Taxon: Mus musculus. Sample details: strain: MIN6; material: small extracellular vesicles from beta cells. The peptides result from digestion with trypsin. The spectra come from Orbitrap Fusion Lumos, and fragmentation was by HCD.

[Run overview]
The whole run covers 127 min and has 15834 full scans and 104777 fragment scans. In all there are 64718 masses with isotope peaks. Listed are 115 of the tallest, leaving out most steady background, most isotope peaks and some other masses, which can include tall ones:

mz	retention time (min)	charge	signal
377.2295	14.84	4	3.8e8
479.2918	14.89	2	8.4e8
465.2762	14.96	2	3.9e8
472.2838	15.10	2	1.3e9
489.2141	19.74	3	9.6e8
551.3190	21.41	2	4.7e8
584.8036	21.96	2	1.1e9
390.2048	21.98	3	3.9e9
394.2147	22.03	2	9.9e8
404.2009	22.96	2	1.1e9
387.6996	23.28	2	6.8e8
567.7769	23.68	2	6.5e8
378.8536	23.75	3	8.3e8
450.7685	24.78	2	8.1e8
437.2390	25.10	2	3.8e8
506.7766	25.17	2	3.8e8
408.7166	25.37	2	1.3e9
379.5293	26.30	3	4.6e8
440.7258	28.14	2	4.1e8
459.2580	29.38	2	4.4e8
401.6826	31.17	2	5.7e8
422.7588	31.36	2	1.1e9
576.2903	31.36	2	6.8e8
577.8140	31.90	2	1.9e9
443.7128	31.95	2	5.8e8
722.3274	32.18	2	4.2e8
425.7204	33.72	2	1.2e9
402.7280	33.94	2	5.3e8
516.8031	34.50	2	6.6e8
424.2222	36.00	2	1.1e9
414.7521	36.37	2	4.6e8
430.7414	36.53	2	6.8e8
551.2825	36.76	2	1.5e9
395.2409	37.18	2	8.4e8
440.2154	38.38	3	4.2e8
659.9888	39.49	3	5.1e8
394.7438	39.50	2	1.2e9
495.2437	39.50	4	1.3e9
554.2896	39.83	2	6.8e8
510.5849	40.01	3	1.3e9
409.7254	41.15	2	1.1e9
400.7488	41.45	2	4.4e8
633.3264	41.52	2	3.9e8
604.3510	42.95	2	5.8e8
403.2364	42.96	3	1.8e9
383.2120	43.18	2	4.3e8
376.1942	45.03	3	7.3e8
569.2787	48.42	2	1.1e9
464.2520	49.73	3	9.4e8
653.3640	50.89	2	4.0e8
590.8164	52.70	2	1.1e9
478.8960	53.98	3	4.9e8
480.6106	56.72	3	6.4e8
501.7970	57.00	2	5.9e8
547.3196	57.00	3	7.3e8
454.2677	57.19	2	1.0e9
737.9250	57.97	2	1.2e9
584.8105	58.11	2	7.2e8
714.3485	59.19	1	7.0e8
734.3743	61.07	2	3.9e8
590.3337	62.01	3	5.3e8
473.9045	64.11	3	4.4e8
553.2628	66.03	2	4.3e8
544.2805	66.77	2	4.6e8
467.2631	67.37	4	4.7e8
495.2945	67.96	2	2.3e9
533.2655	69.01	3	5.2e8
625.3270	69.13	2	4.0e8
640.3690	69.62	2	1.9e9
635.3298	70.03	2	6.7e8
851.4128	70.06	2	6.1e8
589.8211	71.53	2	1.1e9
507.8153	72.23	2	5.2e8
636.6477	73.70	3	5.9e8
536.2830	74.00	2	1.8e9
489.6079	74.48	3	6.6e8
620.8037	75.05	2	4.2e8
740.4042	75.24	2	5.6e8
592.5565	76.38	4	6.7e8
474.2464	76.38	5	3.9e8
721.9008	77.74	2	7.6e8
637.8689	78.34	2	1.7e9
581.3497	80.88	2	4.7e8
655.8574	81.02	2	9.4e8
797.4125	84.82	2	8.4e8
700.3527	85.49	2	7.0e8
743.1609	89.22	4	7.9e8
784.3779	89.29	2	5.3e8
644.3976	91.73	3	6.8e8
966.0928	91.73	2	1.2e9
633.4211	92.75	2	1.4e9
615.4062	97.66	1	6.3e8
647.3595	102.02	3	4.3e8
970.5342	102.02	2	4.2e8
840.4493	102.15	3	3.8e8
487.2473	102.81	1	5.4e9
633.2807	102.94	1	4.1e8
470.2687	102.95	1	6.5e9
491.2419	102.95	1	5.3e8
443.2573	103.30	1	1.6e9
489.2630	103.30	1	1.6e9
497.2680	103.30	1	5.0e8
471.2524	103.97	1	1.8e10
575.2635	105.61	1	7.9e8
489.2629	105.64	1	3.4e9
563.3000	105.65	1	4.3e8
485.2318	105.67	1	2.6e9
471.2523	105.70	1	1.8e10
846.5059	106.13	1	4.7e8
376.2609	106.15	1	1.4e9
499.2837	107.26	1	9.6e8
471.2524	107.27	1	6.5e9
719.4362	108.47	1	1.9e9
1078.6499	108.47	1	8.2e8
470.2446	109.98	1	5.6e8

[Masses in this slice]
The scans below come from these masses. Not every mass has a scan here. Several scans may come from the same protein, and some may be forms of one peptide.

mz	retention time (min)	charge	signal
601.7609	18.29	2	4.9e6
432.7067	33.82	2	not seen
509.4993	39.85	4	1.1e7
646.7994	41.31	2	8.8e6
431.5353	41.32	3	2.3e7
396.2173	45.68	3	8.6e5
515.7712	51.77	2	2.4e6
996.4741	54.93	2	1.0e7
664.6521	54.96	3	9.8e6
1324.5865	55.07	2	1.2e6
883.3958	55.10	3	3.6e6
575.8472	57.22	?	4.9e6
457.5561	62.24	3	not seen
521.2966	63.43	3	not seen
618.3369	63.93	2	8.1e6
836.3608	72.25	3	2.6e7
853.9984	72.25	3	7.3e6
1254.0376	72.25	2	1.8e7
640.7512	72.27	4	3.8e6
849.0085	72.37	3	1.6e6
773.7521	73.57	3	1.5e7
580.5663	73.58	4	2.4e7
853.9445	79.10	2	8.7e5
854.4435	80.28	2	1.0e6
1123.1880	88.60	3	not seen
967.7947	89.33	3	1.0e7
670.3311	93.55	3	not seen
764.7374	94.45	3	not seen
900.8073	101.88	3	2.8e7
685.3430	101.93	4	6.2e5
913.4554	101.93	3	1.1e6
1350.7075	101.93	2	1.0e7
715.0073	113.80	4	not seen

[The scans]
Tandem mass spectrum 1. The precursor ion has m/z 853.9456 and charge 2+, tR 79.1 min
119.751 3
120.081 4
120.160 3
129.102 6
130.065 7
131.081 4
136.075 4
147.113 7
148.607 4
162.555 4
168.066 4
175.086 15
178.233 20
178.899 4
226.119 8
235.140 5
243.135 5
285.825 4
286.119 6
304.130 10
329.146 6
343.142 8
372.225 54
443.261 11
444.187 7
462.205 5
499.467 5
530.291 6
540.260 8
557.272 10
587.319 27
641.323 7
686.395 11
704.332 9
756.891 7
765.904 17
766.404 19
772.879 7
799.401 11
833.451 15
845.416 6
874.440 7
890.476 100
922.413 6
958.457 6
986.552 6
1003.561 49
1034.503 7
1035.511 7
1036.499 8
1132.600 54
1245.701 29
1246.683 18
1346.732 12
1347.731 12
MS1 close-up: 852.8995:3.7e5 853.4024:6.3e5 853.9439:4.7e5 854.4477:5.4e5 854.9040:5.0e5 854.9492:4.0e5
Proposed peptides:
#1 EISMSVGLGRSQLDSK - weak, 60%
What each peak is: 890.48 [y8], 1003.56 [y9], 1246.68 [y12], 833.45 [y7], 799.40 [b8-H2O], 704.33 [b7], 147.11 [y1], 874.44 [b9], 129.10 [y1-H2O], 243.14 [b2]

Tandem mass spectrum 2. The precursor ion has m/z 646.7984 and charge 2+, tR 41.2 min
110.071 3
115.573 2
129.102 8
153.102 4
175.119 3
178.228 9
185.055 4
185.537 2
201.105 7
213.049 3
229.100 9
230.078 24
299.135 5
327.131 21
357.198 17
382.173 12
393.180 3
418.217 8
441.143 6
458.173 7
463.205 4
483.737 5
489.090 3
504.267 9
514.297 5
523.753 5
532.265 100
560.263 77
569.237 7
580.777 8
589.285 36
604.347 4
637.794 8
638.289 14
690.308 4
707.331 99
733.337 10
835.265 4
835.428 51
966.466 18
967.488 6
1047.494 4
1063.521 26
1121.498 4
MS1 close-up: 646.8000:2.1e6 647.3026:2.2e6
Proposed peptides:
#1 DNPMKFPC[Carbamidomethyl]QR - very strong, 99%
What each peak is: 532.27 [y8++], 707.33 [y5], 560.26 [y4], 835.43 [y6], 589.29 [y9++], 1063.52 [y8], 230.08 [b2], 327.13 [b3], 966.47 [y7], 357.20 [internal PMK], 638.29 [precursor-NH3++], 733.34 [b6], 229.10 [internal PM], 504.27 [internal PMKF], 580.78 [y9-NH3++], 418.22 [y6++], 637.79 [precursor-H2O++], 458.17 [b4], 569.24 [b5-NH3], 201.11 [internal PM-CO], 441.14 [b4-NH3], 299.14 [a3], 483.74 [y7++], 523.75 [y8-NH3++], 690.31 [y5-NH3], 463.21 [y3], 175.12 [y1], 213.05 [b2-NH3]

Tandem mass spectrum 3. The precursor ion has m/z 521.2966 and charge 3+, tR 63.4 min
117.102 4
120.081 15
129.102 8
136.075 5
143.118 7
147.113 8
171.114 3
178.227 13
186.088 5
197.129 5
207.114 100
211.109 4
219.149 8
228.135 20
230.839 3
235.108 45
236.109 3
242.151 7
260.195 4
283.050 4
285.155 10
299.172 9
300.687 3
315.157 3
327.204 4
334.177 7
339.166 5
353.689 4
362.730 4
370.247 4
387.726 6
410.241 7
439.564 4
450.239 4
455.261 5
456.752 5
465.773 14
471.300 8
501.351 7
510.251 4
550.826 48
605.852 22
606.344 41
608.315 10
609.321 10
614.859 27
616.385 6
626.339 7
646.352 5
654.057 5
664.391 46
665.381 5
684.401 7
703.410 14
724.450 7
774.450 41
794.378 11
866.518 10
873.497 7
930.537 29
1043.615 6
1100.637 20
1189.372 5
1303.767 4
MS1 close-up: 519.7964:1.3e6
Proposed peptides:
#1 SFVQGLGVASDVVRK - very strong, 99%
What each peak is: 207.11 [a2], 550.83 [y11++], 664.39 [y13++], 235.11 [b2], 606.34 [y12-NH3++], 774.45 [y7], 930.54 [y9], 614.86 [y12++], 605.85 [y12-H2O++], 1100.64 [y11], 228.14 [internal VQ], 120.08 [Imm-F], 465.77 [y9++], 703.41 [y6], 285.16 [internal VQG], 299.17 [internal QGL], 129.10 [y1-H2O], 147.11 [y1], 334.18 [b3], 410.24 [y12+++], 143.12 [internal GL-CO], 501.35 [y4], 1043.62 [y10], 387.73 [y7++], 616.39 [y5], 186.09 [internal QG], 327.20 [internal GLGV], 171.11 [internal GL]

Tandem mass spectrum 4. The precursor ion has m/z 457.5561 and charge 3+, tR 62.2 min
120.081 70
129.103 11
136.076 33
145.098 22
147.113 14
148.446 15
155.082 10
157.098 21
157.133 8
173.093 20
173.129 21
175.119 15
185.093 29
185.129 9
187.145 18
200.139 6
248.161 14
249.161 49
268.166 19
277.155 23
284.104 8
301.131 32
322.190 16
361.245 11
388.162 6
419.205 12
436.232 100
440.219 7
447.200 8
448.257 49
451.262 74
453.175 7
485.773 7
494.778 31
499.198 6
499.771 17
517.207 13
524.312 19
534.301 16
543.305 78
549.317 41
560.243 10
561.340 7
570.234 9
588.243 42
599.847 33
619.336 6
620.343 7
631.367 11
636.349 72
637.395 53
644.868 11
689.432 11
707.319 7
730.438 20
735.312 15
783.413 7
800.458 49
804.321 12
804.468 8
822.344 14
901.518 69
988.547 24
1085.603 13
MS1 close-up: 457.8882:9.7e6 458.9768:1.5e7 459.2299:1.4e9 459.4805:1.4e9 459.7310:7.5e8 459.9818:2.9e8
Proposed peptides:
#1 YHSEAFSINFR - very strong, 99%
What each peak is: 436.23 [y3], 636.35 [y5], 120.08 [Imm-F], 588.24 [b5], 549.32 [y4], 136.08 [Imm-Y], 301.13 [b2], 322.19 [y2], 175.12 [y1], 735.31 [b6], 822.34 [b7], 517.21 [b4], 419.21 [y3-NH3], 570.23 [b5-H2O], 707.32 [a6], 783.41 [y6], 388.16 [b3], 499.20 [b4-H2O]

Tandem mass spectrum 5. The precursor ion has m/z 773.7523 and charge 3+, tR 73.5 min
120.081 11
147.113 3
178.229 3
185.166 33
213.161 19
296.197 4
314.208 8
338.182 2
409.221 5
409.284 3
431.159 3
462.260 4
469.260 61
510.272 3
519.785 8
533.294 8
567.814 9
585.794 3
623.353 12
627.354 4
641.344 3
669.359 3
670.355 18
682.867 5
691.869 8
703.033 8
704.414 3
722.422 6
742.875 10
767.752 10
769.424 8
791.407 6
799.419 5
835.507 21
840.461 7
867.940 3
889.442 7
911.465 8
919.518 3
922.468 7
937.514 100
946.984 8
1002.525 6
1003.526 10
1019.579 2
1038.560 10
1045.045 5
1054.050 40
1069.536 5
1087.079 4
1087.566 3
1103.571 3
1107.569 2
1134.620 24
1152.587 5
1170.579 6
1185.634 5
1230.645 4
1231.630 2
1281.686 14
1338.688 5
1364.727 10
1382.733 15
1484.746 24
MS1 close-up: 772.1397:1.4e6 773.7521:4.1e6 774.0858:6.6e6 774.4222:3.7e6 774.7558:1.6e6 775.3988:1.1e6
Proposed peptides:
#1 LVTLASHLPSDFTPAVHASLDK - very strong, 99%
What each peak is: 937.51 [y9], 469.26 [y9++], 1054.05 [y20++], 185.17 [a2], 1134.62 [b11], 1484.75 [y14], 835.51 [b8], 213.16 [b2], 670.36 [y6], 1382.73 [b13], 1281.69 [b12], 120.08 [Imm-F], 1038.56 [y10], 1003.53 [y19++], 767.75 [precursor-H2O+++], 742.88 [y14++], 1364.73 [b13-H2O], 567.81 [b11++], 691.87 [b13++], 911.47 [y17++], 769.42 [y7], 703.03 [y20+++], 314.21 [b3], 519.79 [y10++], 533.29 [y5], 946.98 [y18++], 840.46 [y8], 722.42 [b7], 1045.05 [y20-H2O++], 799.42 [y15++], 1185.63 [y11], 682.87 [b13-H2O++], 409.22 [internal LASH], 296.20 [b3-H2O], 1087.08 [b21++], 462.26 [y4], 867.94 [y16++], 704.41 [b7-H2O], 147.11 [y1], 409.28 [b4-H2O], 641.34 [b12++], 338.18 [internal SHL]

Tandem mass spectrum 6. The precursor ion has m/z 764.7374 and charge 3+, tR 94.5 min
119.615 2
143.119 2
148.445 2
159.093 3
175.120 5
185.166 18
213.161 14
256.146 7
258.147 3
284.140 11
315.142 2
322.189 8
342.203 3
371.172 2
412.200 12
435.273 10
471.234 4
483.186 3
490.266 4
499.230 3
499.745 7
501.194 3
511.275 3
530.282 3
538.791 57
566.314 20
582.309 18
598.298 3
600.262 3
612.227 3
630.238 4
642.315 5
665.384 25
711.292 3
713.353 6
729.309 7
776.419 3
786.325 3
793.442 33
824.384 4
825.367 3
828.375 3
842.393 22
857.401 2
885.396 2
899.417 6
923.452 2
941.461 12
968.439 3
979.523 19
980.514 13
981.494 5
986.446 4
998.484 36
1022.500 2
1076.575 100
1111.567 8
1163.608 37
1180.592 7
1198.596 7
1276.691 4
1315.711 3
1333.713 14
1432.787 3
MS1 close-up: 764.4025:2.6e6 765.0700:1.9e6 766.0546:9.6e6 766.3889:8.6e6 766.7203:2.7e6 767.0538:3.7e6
Proposed peptides: unassigned

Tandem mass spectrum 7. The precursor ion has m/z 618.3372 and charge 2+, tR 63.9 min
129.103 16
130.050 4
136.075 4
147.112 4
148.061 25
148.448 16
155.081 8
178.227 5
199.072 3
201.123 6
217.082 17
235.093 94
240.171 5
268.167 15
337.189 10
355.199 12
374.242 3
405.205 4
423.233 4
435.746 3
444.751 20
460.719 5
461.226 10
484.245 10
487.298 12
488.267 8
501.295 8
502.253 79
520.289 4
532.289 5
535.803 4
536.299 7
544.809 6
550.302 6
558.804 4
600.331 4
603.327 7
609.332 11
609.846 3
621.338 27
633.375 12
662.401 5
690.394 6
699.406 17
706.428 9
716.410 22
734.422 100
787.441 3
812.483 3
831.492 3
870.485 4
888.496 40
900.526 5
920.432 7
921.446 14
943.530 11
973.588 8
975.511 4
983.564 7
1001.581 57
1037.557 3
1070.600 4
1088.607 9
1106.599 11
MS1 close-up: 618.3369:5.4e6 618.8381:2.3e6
Proposed peptides:
#1 TPLTHALPGLSE - very strong, 99%
What each peak is: 734.42 [b7], 235.09 [y2], 502.25 [y5], 1001.58 [b10], 888.50 [b9], 621.34 [b6], 148.06 [y1], 716.41 [b7-H2O], 444.75 [b9++], 217.08 [y2-H2O], 268.17 [internal LPG], 633.38 [internal PLTHAL], 355.20 [internal PGLS], 609.33 [precursor-H2O++], 484.25 [y5-H2O], 706.43 [a7], 1088.61 [b11], 973.59 [a10], 501.30 [b10++], 155.08 [internal PG], 603.33 [b6-H2O], 983.56 [b10-H2O], 201.12 [internal LS], 550.30 [b5], 544.81 [b11++], 532.29 [b5-H2O], 558.80 [y11-H2O++], 535.80 [b11-H2O++], 520.29 [internal PLTHA], 130.05 [y1-H2O], 1070.60 [b11-H2O], 870.49 [b9-H2O], 1037.56 [y10], 435.75 [b9-H2O++]

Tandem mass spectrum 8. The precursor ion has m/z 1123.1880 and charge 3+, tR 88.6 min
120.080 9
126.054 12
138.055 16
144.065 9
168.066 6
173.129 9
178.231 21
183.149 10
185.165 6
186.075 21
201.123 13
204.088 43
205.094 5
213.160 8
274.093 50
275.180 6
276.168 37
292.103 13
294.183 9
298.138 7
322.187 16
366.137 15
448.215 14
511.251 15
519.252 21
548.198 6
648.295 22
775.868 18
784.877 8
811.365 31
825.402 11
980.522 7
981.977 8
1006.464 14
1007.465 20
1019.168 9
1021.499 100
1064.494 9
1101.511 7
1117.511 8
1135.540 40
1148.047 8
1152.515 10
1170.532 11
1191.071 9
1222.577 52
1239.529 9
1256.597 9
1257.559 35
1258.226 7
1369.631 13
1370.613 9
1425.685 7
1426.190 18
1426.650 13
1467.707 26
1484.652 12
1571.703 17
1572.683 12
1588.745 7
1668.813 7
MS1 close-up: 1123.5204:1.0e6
Proposed peptides:
#1 SLFGFSGSHSYSPITVESDFSNPLYEAGDTR - very strong, 99%
What each peak is: 1021.50 [y9], 1222.58 [y11], 1135.54 [y10], 276.17 [y2], 1257.56 [b12], 811.37 [y7], 1467.71 [b14], 648.30 [y6], 519.25 [y5], 1007.47 [b10], 775.87 [b15-H2O++], 1571.70 [y14], 511.25 [y9++], 448.22 [y4], 1369.63 [y12], 201.12 [b2], 1484.65 [y13], 1170.53 [b11], 825.40 [b16-H2O++], 1152.52 [b11-H2O], 173.13 [a2], 1064.49 [b20-H2O++], 1239.53 [b12-H2O], 120.08 [Imm-F], 1117.51 [precursor-NH3+++], 784.88 [b15++]

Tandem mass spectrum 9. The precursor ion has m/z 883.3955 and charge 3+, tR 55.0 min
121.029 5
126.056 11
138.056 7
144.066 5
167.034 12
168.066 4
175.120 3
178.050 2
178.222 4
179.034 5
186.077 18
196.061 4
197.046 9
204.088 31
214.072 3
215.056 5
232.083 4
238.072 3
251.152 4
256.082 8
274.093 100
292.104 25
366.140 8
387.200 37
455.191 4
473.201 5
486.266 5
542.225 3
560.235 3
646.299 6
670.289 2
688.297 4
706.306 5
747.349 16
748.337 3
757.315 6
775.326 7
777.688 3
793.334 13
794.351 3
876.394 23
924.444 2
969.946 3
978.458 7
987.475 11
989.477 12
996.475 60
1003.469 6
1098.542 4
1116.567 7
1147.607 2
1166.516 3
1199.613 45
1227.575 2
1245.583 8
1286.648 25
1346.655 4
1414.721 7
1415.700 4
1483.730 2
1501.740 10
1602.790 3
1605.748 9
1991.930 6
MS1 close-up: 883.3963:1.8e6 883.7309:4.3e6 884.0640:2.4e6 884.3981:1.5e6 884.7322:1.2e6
Proposed peptides:
#1 SGGSTTSQSPLLETC[Carbamidomethyl]VPDR with O-linked sugar of composition HexNAc1Hex1NeuAc1 (+656.228 Da); the site is not settled - strong, 90%
What each peak is: 274.09 [oxonium NeuAc-H2O], 996.48 [Y0++], 1199.61 [y10], 387.20 [y3], 204.09 [oxonium HexNAc], 1286.65 [y11], 292.10 [oxonium NeuAc], 876.39 [y7], 186.08 [oxonium HexNAc-H2O], 747.35 [y6], 793.33 [b9], 989.48 [y8], 1501.74 [y13], 1605.75 [b16], 366.14 [oxonium HexHexNAc], 1116.57 [b12], 138.06 [oxonium HexNAc fragment], 1414.72 [y12], 775.33 [b9-H2O], 1003.47 [b11], 646.30 [y5], 1991.93 [Y0], 144.07 [oxonium HexNAc fragment], 473.20 [b6-H2O], 706.31 [b8], 486.27 [y4], 1346.66 [b14], 168.07 [oxonium HexNAc-2H2O], 1098.54 [b12-H2O], 688.30 [b8-H2O], 1602.79 [y14], 175.12 [y1], 560.24 [b7-H2O], 1227.58 [b13-H2O], 924.44 [y17++], 1483.73 [y13-H2O]

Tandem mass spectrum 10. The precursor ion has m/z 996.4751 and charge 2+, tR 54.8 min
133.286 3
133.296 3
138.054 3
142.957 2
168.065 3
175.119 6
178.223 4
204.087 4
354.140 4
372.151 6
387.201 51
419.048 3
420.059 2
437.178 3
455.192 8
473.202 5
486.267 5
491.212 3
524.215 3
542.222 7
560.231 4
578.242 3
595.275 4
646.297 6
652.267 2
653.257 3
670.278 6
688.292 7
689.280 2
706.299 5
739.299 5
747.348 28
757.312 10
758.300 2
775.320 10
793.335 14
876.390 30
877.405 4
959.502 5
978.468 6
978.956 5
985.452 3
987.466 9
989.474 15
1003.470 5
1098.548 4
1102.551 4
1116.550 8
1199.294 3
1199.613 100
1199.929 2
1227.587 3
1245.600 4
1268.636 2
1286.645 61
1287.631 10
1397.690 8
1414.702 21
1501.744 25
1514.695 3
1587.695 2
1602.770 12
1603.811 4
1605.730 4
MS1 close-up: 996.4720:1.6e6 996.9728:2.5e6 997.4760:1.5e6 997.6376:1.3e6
Proposed peptides:
#1 SGGSTTSQSPLLETC[Carbamidomethyl]VPDR - very strong, 99%
What each peak is: 1199.61 [y10], 1286.65 [y11], 387.20 [y3], 876.39 [y7], 747.35 [y6], 1501.74 [y13], 1414.70 [y12], 989.47 [y8], 793.34 [b9], 1602.77 [y14], 775.32 [b9-H2O], 987.47 [precursor-H2O++], 1397.69 [y12-NH3], 1116.55 [b12], 688.29 [b8-H2O], 646.30 [y5], 175.12 [y1], 372.15 [b5-H2O], 473.20 [b6-H2O], 1003.47 [b11], 706.30 [b8], 486.27 [y4], 1245.60 [b13], 560.23 [b7-H2O], 1102.55 [y9], 1098.55 [b12-H2O], 1605.73 [b16], 491.21 [b6], 985.45 [b11-H2O], 578.24 [b7], 1227.59 [b13-H2O], 1268.64 [y11-H2O], 689.28 [b8-NH3]

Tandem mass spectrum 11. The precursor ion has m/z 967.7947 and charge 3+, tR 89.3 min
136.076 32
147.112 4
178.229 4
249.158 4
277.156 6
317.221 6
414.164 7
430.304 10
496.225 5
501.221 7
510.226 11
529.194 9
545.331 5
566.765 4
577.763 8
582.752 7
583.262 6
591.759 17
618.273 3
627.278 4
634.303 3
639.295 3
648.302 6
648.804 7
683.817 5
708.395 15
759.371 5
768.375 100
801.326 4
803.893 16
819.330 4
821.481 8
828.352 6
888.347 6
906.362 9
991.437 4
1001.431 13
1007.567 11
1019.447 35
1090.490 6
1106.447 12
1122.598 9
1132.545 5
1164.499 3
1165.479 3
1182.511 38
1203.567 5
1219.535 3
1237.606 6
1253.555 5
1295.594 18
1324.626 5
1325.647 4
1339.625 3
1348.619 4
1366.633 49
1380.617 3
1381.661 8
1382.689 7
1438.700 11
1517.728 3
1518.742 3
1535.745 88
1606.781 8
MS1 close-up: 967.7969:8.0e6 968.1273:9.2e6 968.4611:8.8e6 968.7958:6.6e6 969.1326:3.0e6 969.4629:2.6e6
Proposed peptides:
#1 YTHGSGSESLYLAPGGSDDWIYDLGIK - very strong, 99%
What each peak is: 768.38 [y14++], 1535.75 [y14], 1366.63 [b13], 1182.51 [b11], 1019.45 [b10], 136.08 [Imm-Y], 1295.59 [b12], 591.76 [b11++], 803.89 [y15++], 708.40 [y6], 1001.43 [b10-H2O], 1438.70 [y13], 510.23 [b10++], 1007.57 [y8], 430.30 [y4], 906.36 [b9], 529.19 [internal PGGSDD], 1606.78 [y15], 821.48 [y7], 1381.66 [y12], 648.80 [b12++ isotope], 582.75 [b11-H2O++], 414.16 [internal PGGSD], 501.22 [b10-H2O++], 1237.61 [y10], 888.35 [b9-H2O], 277.16 [internal LY], 648.30 [b12++], 317.22 [y3], 545.33 [y5], 759.37 [y14-H2O++], 683.82 [b13++], 819.33 [b8], 147.11 [y1], 1348.62 [b13-H2O], 249.16 [internal LY-CO], 801.33 [b8-H2O], 1518.74 [y14-H2O isotope], 639.30 [b12-H2O++], 1517.73 [y14-H2O], 1164.50 [b11-H2O]

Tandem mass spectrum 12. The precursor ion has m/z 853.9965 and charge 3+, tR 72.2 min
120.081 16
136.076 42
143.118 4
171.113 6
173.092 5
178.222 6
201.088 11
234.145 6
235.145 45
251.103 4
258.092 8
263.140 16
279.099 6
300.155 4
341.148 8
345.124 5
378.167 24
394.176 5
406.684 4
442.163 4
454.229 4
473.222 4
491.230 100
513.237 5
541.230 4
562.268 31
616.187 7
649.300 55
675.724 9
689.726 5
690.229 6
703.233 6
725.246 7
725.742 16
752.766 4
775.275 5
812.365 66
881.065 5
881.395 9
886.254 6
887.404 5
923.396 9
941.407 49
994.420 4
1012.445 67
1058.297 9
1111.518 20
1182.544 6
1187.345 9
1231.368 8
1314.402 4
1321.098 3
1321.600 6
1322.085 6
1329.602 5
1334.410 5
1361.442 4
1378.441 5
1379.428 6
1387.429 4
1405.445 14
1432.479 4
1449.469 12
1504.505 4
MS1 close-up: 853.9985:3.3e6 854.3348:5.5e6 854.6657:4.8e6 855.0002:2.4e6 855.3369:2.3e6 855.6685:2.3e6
Proposed peptides:
#1 VYDYYETDEFAVAEYSAPC[Carbamidomethyl]SK with an iron(III) ion in place of three protons (+52.911 Da) (unlocalised) - strong, 90%
What each peak is: 491.23 [y4], 1012.45 [y9], 812.37 [y7], 649.30 [y6], 941.41 [y8], 235.15 [a2], 136.08 [Imm-Y], 562.27 [y5], 378.17 [b3], 1111.52 [y10], 263.14 [b2], 120.08 [Imm-F], 1449.47 [b11], 201.09 [internal AE], 923.40 [y8-H2O], 1231.37 [b9], 258.09 [internal PC[Carbamidomethyl]], 279.10 [internal YD], 1182.54 [y11], 886.25 [b6], 234.15 [y2], 171.11 [internal AV], 173.09 [internal AE-CO], 1329.60 [y12], 1378.44 [b10], 513.24 [a4], 394.18 [y3], 345.12 [internal PC[Carbamidomethyl]S], 442.16 [internal YDY], 473.22 [y4-H2O], 143.12 [internal AV-CO], 406.68 [y7++], 994.42 [y9-H2O], 251.10 [internal YS], 300.16 [internal VAE], 541.23 [b4]

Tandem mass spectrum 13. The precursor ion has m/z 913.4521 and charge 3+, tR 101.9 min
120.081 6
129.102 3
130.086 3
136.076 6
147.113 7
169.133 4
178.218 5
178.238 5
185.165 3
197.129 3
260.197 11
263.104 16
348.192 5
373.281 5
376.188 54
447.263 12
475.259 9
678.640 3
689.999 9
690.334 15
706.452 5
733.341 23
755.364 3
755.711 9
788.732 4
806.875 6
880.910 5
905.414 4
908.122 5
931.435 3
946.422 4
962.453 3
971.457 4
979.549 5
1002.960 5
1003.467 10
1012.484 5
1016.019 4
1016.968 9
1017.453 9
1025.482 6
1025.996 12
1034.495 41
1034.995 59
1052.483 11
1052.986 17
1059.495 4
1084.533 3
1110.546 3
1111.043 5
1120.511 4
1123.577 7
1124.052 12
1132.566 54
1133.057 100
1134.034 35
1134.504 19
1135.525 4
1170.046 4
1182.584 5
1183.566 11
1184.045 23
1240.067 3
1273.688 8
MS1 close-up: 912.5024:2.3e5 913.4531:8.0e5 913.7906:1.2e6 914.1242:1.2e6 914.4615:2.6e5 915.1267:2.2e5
Proposed peptides:
#1 FDLVPVPPNLYGDFFTGDAYVILK with a calcium ion in place of two protons (+37.947 Da) (unlocalised) - weak, 40%
What each peak is: 1035.00 [y18++ isotope], 376.19 [b3], 1132.57 [y20++], 1034.50 [y18++], 733.34 [y13-H2O++], 263.10 [b2], 1124.05 [y20-NH3++], 447.26 [a4], 260.20 [y2], 475.26 [b4], 1273.69 [y11], 147.11 [y1], 1025.48 [y18-H2O++], 120.08 [Imm-F], 136.08 [Imm-Y], 373.28 [y3], 348.19 [a3], 706.45 [y6], 979.55 [y9], 129.10 [y1-H2O], 130.09 [y1-NH3]

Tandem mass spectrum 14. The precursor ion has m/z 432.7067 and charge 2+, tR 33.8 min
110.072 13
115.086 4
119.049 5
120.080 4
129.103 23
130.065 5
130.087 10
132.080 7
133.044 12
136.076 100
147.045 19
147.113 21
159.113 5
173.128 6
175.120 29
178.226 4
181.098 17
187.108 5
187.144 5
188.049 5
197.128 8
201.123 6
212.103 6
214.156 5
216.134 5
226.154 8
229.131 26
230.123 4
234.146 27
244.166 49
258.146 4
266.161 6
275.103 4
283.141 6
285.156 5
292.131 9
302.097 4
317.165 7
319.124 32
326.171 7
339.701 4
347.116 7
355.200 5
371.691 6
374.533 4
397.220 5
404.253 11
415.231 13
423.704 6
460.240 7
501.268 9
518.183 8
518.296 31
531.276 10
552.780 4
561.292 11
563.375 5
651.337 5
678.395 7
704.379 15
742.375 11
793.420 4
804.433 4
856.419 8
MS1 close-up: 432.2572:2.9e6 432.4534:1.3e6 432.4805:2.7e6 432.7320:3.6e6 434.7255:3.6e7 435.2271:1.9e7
Proposed peptides:
#1 C[Carbamidomethyl]WNGISK - very strong, 99%
What each peak is: 319.12 [a2], 518.30 [y5], 234.15 [y2], 129.10 [y1-H2O], 147.11 [y1], 704.38 [y6], 133.04 [a1], 404.25 [y4], 130.09 [y1-NH3], 501.27 [y5-NH3], 518.18 [b4], 347.12 [b2], 423.70 [precursor-H2O++], 285.16 [internal NGI], 216.13 [y2-H2O], 258.15 [internal GIS]

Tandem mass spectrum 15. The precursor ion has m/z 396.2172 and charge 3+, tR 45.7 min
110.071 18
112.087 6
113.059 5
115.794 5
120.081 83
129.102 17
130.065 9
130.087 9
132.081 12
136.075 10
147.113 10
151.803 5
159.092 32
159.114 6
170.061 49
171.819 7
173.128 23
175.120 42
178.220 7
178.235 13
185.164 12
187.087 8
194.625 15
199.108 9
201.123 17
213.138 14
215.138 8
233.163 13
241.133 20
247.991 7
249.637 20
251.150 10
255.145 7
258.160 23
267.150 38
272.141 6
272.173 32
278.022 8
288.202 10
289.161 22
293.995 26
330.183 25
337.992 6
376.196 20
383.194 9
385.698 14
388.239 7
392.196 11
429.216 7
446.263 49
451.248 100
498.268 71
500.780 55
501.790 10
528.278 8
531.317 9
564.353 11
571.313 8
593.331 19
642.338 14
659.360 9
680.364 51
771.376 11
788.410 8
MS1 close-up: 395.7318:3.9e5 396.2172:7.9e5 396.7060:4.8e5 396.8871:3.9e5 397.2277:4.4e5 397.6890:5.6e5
Proposed peptides:
#1 WVIEAAEGRR - very strong, 99%
What each peak is: 451.25 [y8++], 500.78 [y9++], 175.12 [y1], 159.09 [Imm-W], 330.18 [y6++], 258.16 [a2], 194.63 [y3++], 642.34 [y6-NH3], 385.70 [y7-H2O++], 771.38 [y7-NH3], 659.36 [y6], 528.28 [b4], 788.41 [y7], 388.24 [y3], 112.09 [Imm-R-NH3]

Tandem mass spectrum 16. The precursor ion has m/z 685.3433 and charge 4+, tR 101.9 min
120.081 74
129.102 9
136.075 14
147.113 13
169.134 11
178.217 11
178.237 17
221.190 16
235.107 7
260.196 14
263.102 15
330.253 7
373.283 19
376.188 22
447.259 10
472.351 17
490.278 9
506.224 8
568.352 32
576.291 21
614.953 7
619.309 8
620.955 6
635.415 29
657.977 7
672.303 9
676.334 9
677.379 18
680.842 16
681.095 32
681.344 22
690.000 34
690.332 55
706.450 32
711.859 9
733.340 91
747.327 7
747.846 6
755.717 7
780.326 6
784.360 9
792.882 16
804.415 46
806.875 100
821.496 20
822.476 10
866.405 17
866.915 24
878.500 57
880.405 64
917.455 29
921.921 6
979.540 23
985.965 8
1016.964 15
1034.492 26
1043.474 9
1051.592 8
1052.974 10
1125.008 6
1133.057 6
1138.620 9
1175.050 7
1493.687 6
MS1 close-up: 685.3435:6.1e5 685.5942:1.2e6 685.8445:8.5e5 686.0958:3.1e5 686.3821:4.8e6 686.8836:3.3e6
Proposed peptides:
#1 FDLVPVPPNLYGDFFTGDAYVILK with a calcium ion in place of two protons (+37.947 Da); the site is not settled - strong, 90%
What each peak is: 733.34 [y13-H2O++], 120.08 [Imm-F], 878.50 [y8], 681.10 [precursor-NH3++++], 706.45 [y6], 635.42 [y5], 1034.49 [y18++], 979.54 [b9], 376.19 [b3], 681.34 [precursor-NH3++++ isotope], 373.28 [y3], 472.35 [y4], 680.84 [precursor-H2O++++], 263.10 [b2], 260.20 [y2], 136.08 [Imm-Y], 147.11 [y1], 447.26 [internal AYVI], 490.28 [y9++], 129.10 [y1-H2O], 985.97 [y17++], 235.11 [a2]

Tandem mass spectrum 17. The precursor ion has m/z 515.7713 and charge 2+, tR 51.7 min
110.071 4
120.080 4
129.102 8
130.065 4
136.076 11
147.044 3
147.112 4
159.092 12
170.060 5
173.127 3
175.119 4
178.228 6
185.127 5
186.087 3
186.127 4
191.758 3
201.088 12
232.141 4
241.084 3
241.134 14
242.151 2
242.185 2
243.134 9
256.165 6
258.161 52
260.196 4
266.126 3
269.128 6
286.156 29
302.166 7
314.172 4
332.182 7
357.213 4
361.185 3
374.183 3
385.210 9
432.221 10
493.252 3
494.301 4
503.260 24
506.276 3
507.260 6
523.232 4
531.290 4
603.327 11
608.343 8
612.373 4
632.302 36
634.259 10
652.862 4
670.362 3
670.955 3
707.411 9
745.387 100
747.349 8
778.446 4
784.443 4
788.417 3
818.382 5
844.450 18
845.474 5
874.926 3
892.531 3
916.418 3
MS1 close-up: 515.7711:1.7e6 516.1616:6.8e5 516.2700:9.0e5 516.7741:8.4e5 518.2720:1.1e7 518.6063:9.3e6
Compared with scan 15, the neutral mass is about 156.10 Da lighter. Shared peaks include scan 15's y1. Shifted by that mass: that scan's y3 to 232.14 (y2 here), y6 to 503.26 (y5 here), y7 to 632.30 (y6 here).
Proposed peptides:
#1 WVIEAAEGR - very strong, 99%
What each peak is: 745.39 [y7], 258.16 [a2], 632.30 [y6], 286.16 [b2], 503.26 [y5], 844.45 [y8], 159.09 [Imm-W], 201.09 [internal EA], 432.22 [y4], 385.21 [internal IEAA], 243.13 [internal IE], 507.26 [precursor-NH3++], 232.14 [y2], 314.17 [internal IEA], 175.12 [y1], 361.19 [y3], 670.36 [b6]

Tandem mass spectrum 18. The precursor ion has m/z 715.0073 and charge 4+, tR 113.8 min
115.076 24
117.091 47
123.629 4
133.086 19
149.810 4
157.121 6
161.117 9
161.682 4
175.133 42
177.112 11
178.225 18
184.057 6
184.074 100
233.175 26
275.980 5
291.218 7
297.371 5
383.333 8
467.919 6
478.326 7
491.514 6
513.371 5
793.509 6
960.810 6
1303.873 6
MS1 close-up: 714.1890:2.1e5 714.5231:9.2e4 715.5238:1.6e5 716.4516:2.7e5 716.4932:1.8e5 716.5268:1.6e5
Proposed peptides: unassigned

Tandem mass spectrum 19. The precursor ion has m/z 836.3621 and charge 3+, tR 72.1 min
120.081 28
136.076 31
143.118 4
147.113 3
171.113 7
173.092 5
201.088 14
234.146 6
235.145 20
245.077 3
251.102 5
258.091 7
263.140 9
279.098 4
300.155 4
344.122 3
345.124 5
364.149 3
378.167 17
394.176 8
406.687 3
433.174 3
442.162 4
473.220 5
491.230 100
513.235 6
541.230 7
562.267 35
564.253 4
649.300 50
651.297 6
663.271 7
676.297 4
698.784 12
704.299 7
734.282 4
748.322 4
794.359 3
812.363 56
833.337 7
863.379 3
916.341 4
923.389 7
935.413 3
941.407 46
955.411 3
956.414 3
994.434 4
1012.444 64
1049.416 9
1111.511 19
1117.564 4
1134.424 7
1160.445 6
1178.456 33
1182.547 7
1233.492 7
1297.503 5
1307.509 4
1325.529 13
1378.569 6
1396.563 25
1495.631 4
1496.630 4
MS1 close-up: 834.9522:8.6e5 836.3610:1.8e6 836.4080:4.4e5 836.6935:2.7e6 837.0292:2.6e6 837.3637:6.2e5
Relative to scan 12, the neutral mass is about 52.90 Da lighter. The peaks in common include that scan's y5, y6, y7, y7++, y8, y9, y10 and y11. Moved by the same mass: scan 12's b6 to 833.34, b9 to 1178.46, b10 to 1325.53, b11 to 1396.56.
Proposed peptides:
#1 VYDYYETDEFAVAEYSAPC[Carbamidomethyl]SK - very strong, 99%
What each peak is: 491.23 [y4], 1012.44 [y9], 812.36 [y7], 649.30 [y6], 941.41 [y8], 562.27 [y5], 1178.46 [b9], 136.08 [Imm-Y], 120.08 [Imm-F], 1396.56 [b11], 235.15 [a2], 1111.51 [y10], 378.17 [b3], 201.09 [internal AE], 1325.53 [b10], 263.14 [b2], 1049.42 [b8], 394.18 [y3], 833.34 [b6], 923.39 [y8-H2O], 541.23 [b4], 258.09 [internal PC[Carbamidomethyl]], 704.30 [b5], 1182.55 [y11], 171.11 [internal AV], 234.15 [y2], 1160.45 [b9-H2O], 513.24 [a4], 173.09 [internal AE-CO], 345.12 [internal PC[Carbamidomethyl]S], 473.22 [y4-H2O], 251.10 [internal YS], 1496.63 [b12 isotope], 676.30 [a5], 300.16 [internal VAE], 442.16 [internal YDY], 1495.63 [b12], 994.43 [y9-H2O], 143.12 [internal AV-CO], 279.10 [internal YD], 1307.51 [b10-H2O], 245.08 [internal DE], 794.36 [y7-H2O], 364.15 [internal AEY], 406.69 [y7++], 147.11 [y1]

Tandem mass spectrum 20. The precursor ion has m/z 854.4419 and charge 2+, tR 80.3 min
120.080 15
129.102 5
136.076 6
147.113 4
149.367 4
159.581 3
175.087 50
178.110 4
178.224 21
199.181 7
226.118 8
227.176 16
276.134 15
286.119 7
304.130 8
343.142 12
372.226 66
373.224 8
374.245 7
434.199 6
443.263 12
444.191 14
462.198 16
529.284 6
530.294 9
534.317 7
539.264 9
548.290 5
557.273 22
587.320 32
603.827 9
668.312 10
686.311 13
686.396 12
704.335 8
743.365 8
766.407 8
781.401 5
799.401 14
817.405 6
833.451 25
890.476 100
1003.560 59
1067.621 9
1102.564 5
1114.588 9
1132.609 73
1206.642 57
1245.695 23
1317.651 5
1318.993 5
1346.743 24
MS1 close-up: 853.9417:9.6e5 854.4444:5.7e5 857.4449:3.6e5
Proposed peptides: none found

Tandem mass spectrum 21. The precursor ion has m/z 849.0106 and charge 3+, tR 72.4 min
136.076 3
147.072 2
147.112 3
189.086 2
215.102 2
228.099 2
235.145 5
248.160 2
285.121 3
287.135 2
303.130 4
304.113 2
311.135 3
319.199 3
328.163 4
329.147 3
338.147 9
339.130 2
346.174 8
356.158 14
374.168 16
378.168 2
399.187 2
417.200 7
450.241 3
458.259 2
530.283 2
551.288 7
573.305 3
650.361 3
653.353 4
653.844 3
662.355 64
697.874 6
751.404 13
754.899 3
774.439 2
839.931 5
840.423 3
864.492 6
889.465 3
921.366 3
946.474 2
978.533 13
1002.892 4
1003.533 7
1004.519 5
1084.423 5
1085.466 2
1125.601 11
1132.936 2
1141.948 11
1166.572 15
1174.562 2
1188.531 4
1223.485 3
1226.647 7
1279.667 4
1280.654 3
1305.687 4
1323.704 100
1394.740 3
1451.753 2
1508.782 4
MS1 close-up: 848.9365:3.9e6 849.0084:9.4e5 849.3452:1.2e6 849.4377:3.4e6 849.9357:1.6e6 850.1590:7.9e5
Proposed peptides:
#1 VYDYYETDEFAVAEYSAPC[Carbamidomethyl]SK with a calcium ion in place of two protons (+37.947 Da); the site is not settled - very weak, 30%
What each peak is: 1141.95 [y19++], 235.15 [a2], 1084.42 [y18++], 1002.89 [y17++], 921.37 [y16++], 136.08 [Imm-Y], 1223.49 [y20++], 147.11 [y1], 1132.94 [y19-H2O++], 378.17 [b3]

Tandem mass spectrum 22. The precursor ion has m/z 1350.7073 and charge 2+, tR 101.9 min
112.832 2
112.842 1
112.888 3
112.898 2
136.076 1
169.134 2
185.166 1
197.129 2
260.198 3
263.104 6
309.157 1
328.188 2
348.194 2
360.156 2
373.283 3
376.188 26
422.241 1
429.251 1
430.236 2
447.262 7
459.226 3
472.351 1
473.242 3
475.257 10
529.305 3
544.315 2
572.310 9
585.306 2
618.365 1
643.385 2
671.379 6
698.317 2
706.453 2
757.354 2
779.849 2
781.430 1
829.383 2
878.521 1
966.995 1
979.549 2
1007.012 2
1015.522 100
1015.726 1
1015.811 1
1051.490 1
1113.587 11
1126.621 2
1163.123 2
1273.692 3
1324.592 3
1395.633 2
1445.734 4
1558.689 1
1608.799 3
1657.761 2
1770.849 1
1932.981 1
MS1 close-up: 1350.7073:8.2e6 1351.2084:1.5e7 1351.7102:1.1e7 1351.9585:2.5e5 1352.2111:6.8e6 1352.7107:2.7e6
Relative to scan 16, the neutral mass is about 37.94 Da lighter. The peaks in common include scan 16's b2, b3, y2, y3, y4 and y6. Moved by the same mass, divided by the ion's charge: that scan's y17++ to 967.00, y18++ to 1015.52.
Proposed peptides:
#1 FDLVPVPPNLYGDFFTGDAYVILK - very strong, 99%
What each peak is: 1015.52 [y18++], 376.19 [b3], 1113.59 [y20++], 475.26 [b4], 572.31 [b5], 447.26 [a4], 671.38 [b6], 263.10 [b2], 1445.73 [y13], 1273.69 [y11], 1608.80 [y14], 373.28 [y3], 260.20 [y2], 706.45 [y6], 197.13 [internal VP], 979.55 [y9], 169.13 [internal VP-CO], 544.32 [a5], 348.19 [a3], 585.31 [internal PPNLY], 643.39 [a6], 1163.12 [y21++], 1007.01 [y18-NH3++], 328.19 [internal DLV], 1126.62 [y10], 422.24 [internal PPNL], 472.35 [y4], 1932.98 [y17], 136.08 [Imm-Y], 618.37 [internal PVPPNL], 967.00 [y17++], 309.16 [internal PPN]

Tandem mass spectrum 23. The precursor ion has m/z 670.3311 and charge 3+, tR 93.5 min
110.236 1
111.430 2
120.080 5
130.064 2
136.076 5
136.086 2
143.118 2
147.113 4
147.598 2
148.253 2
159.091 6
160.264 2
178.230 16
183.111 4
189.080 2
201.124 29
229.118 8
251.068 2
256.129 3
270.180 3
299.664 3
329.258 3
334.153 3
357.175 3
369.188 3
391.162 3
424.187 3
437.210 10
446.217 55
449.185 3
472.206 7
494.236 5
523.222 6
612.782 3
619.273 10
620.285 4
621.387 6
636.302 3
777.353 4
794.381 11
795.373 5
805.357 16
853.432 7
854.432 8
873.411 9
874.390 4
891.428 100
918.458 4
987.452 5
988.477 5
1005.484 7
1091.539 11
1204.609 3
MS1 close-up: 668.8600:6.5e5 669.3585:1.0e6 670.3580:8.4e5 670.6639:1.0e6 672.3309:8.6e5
Proposed peptides:
#1 DIQDFWISLPGTLC[Carbamidomethyl]SEK - very strong, 99%
What each peak is: 891.43 [y8], 446.22 [y8++], 201.12 [a2], 805.36 [b6], 1091.54 [y10], 794.38 [y7], 619.27 [b5], 437.21 [y8-H2O++], 873.41 [y8-H2O], 229.12 [b2], 1005.48 [b8], 472.21 [b4], 159.09 [Imm-W], 523.22 [y4], 494.24 [y9-NH3++], 120.08 [Imm-F], 987.45 [b8-H2O], 874.39 [y8-NH3], 777.35 [y7-NH3], 147.11 [y1], 636.30 [y5], 449.19 [internal DFW], 391.16 [internal QDF], 357.18 [b3], 256.13 [internal PGT], 1204.61 [y11]

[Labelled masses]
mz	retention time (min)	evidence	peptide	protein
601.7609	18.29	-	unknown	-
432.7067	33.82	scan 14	C[Carbamidomethyl]WNGISK	Gpc1
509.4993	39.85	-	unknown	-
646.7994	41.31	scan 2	DNPMKFPC[Carbamidomethyl]QR	-
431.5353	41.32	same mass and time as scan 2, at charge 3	DNPMKFPC[Carbamidomethyl]QR	-
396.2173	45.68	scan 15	WVIEAAEGRR	Sez6l2
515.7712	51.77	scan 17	WVIEAAEGR	Sez6l2
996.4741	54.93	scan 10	SGGSTTSQSPLLETC[Carbamidomethyl]VPDR	-
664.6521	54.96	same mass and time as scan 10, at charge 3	SGGSTTSQSPLLETC[Carbamidomethyl]VPDR	-
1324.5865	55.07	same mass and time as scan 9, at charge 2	SGGSTTSQSPLLETC[Carbamidomethyl]VPDR with O-linked sugar of composition HexNAc1Hex1NeuAc1 (+656.228 Da) (unlocalised)	-
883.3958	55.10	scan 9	SGGSTTSQSPLLETC[Carbamidomethyl]VPDR, carrying O-linked sugar of composition HexNAc1Hex1NeuAc1 (+656.228 Da) at an undetermined site	-
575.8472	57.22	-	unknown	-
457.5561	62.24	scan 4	YHSEAFSINFR	-
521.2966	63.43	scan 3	SFVQGLGVASDVVRK	Gpc1
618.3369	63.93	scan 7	TPLTHALPGLSE	Gpc1
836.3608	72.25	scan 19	VYDYYETDEFAVAEYSAPC[Carbamidomethyl]SK	-
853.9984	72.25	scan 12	VYDYYETDEFAVAEYSAPC[Carbamidomethyl]SK with an iron(III) ion in place of three protons (+52.911 Da) (unlocalised)	-
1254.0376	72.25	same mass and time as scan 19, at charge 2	VYDYYETDEFAVAEYSAPC[Carbamidomethyl]SK	-
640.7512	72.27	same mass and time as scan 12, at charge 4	VYDYYETDEFAVAEYSAPC[Carbamidomethyl]SK with an iron(III) ion in place of three protons (+52.911 Da) (unlocalised)	-
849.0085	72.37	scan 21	VYDYYETDEFAVAEYSAPC[Carbamidomethyl]SK and a calcium ion in place of two protons (+37.947 Da), position not fixed by the fragments (only a guess)	-
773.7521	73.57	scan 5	LVTLASHLPSDFTPAVHASLDK	-
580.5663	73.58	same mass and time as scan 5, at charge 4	LVTLASHLPSDFTPAVHASLDK	-
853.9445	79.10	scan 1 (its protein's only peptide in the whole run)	EISMSVGLGRSQLDSK (uncertain)	Bltp1, if the peptide is right (rests on one peptide)
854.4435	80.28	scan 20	unknown	-
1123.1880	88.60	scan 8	SLFGFSGSHSYSPITVESDFSNPLYEAGDTR	Sez6l2
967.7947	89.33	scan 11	YTHGSGSESLYLAPGGSDDWIYDLGIK	-
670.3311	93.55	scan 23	DIQDFWISLPGTLC[Carbamidomethyl]SEK	Gpc1
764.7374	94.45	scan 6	unknown	-
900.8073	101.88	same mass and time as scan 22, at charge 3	FDLVPVPPNLYGDFFTGDAYVILK	-
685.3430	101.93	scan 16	FDLVPVPPNLYGDFFTGDAYVILK, carrying a calcium ion in place of two protons (+37.947 Da) at an undetermined site	-
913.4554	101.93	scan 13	FDLVPVPPNLYGDFFTGDAYVILK with a calcium ion in place of two protons (+37.947 Da) (unlocalised) (only a guess)	-
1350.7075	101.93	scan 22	FDLVPVPPNLYGDFFTGDAYVILK	-
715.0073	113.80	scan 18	unknown	-

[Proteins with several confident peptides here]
- Scans 3, 7, 14 and 23: 4 peptides of Glypican-1 (Gpc1, Q9QZF2). These scans cover residues 221-235, 387-403, 414-420 and 511-522 of its 557 residues.
- Scans 8, 15 and 17: 3 peptides of Seizure 6-like protein 2 (Sez6l2, Q4V9Z5). These scans cover residues 378-387 and 874-904 of its 910 residues.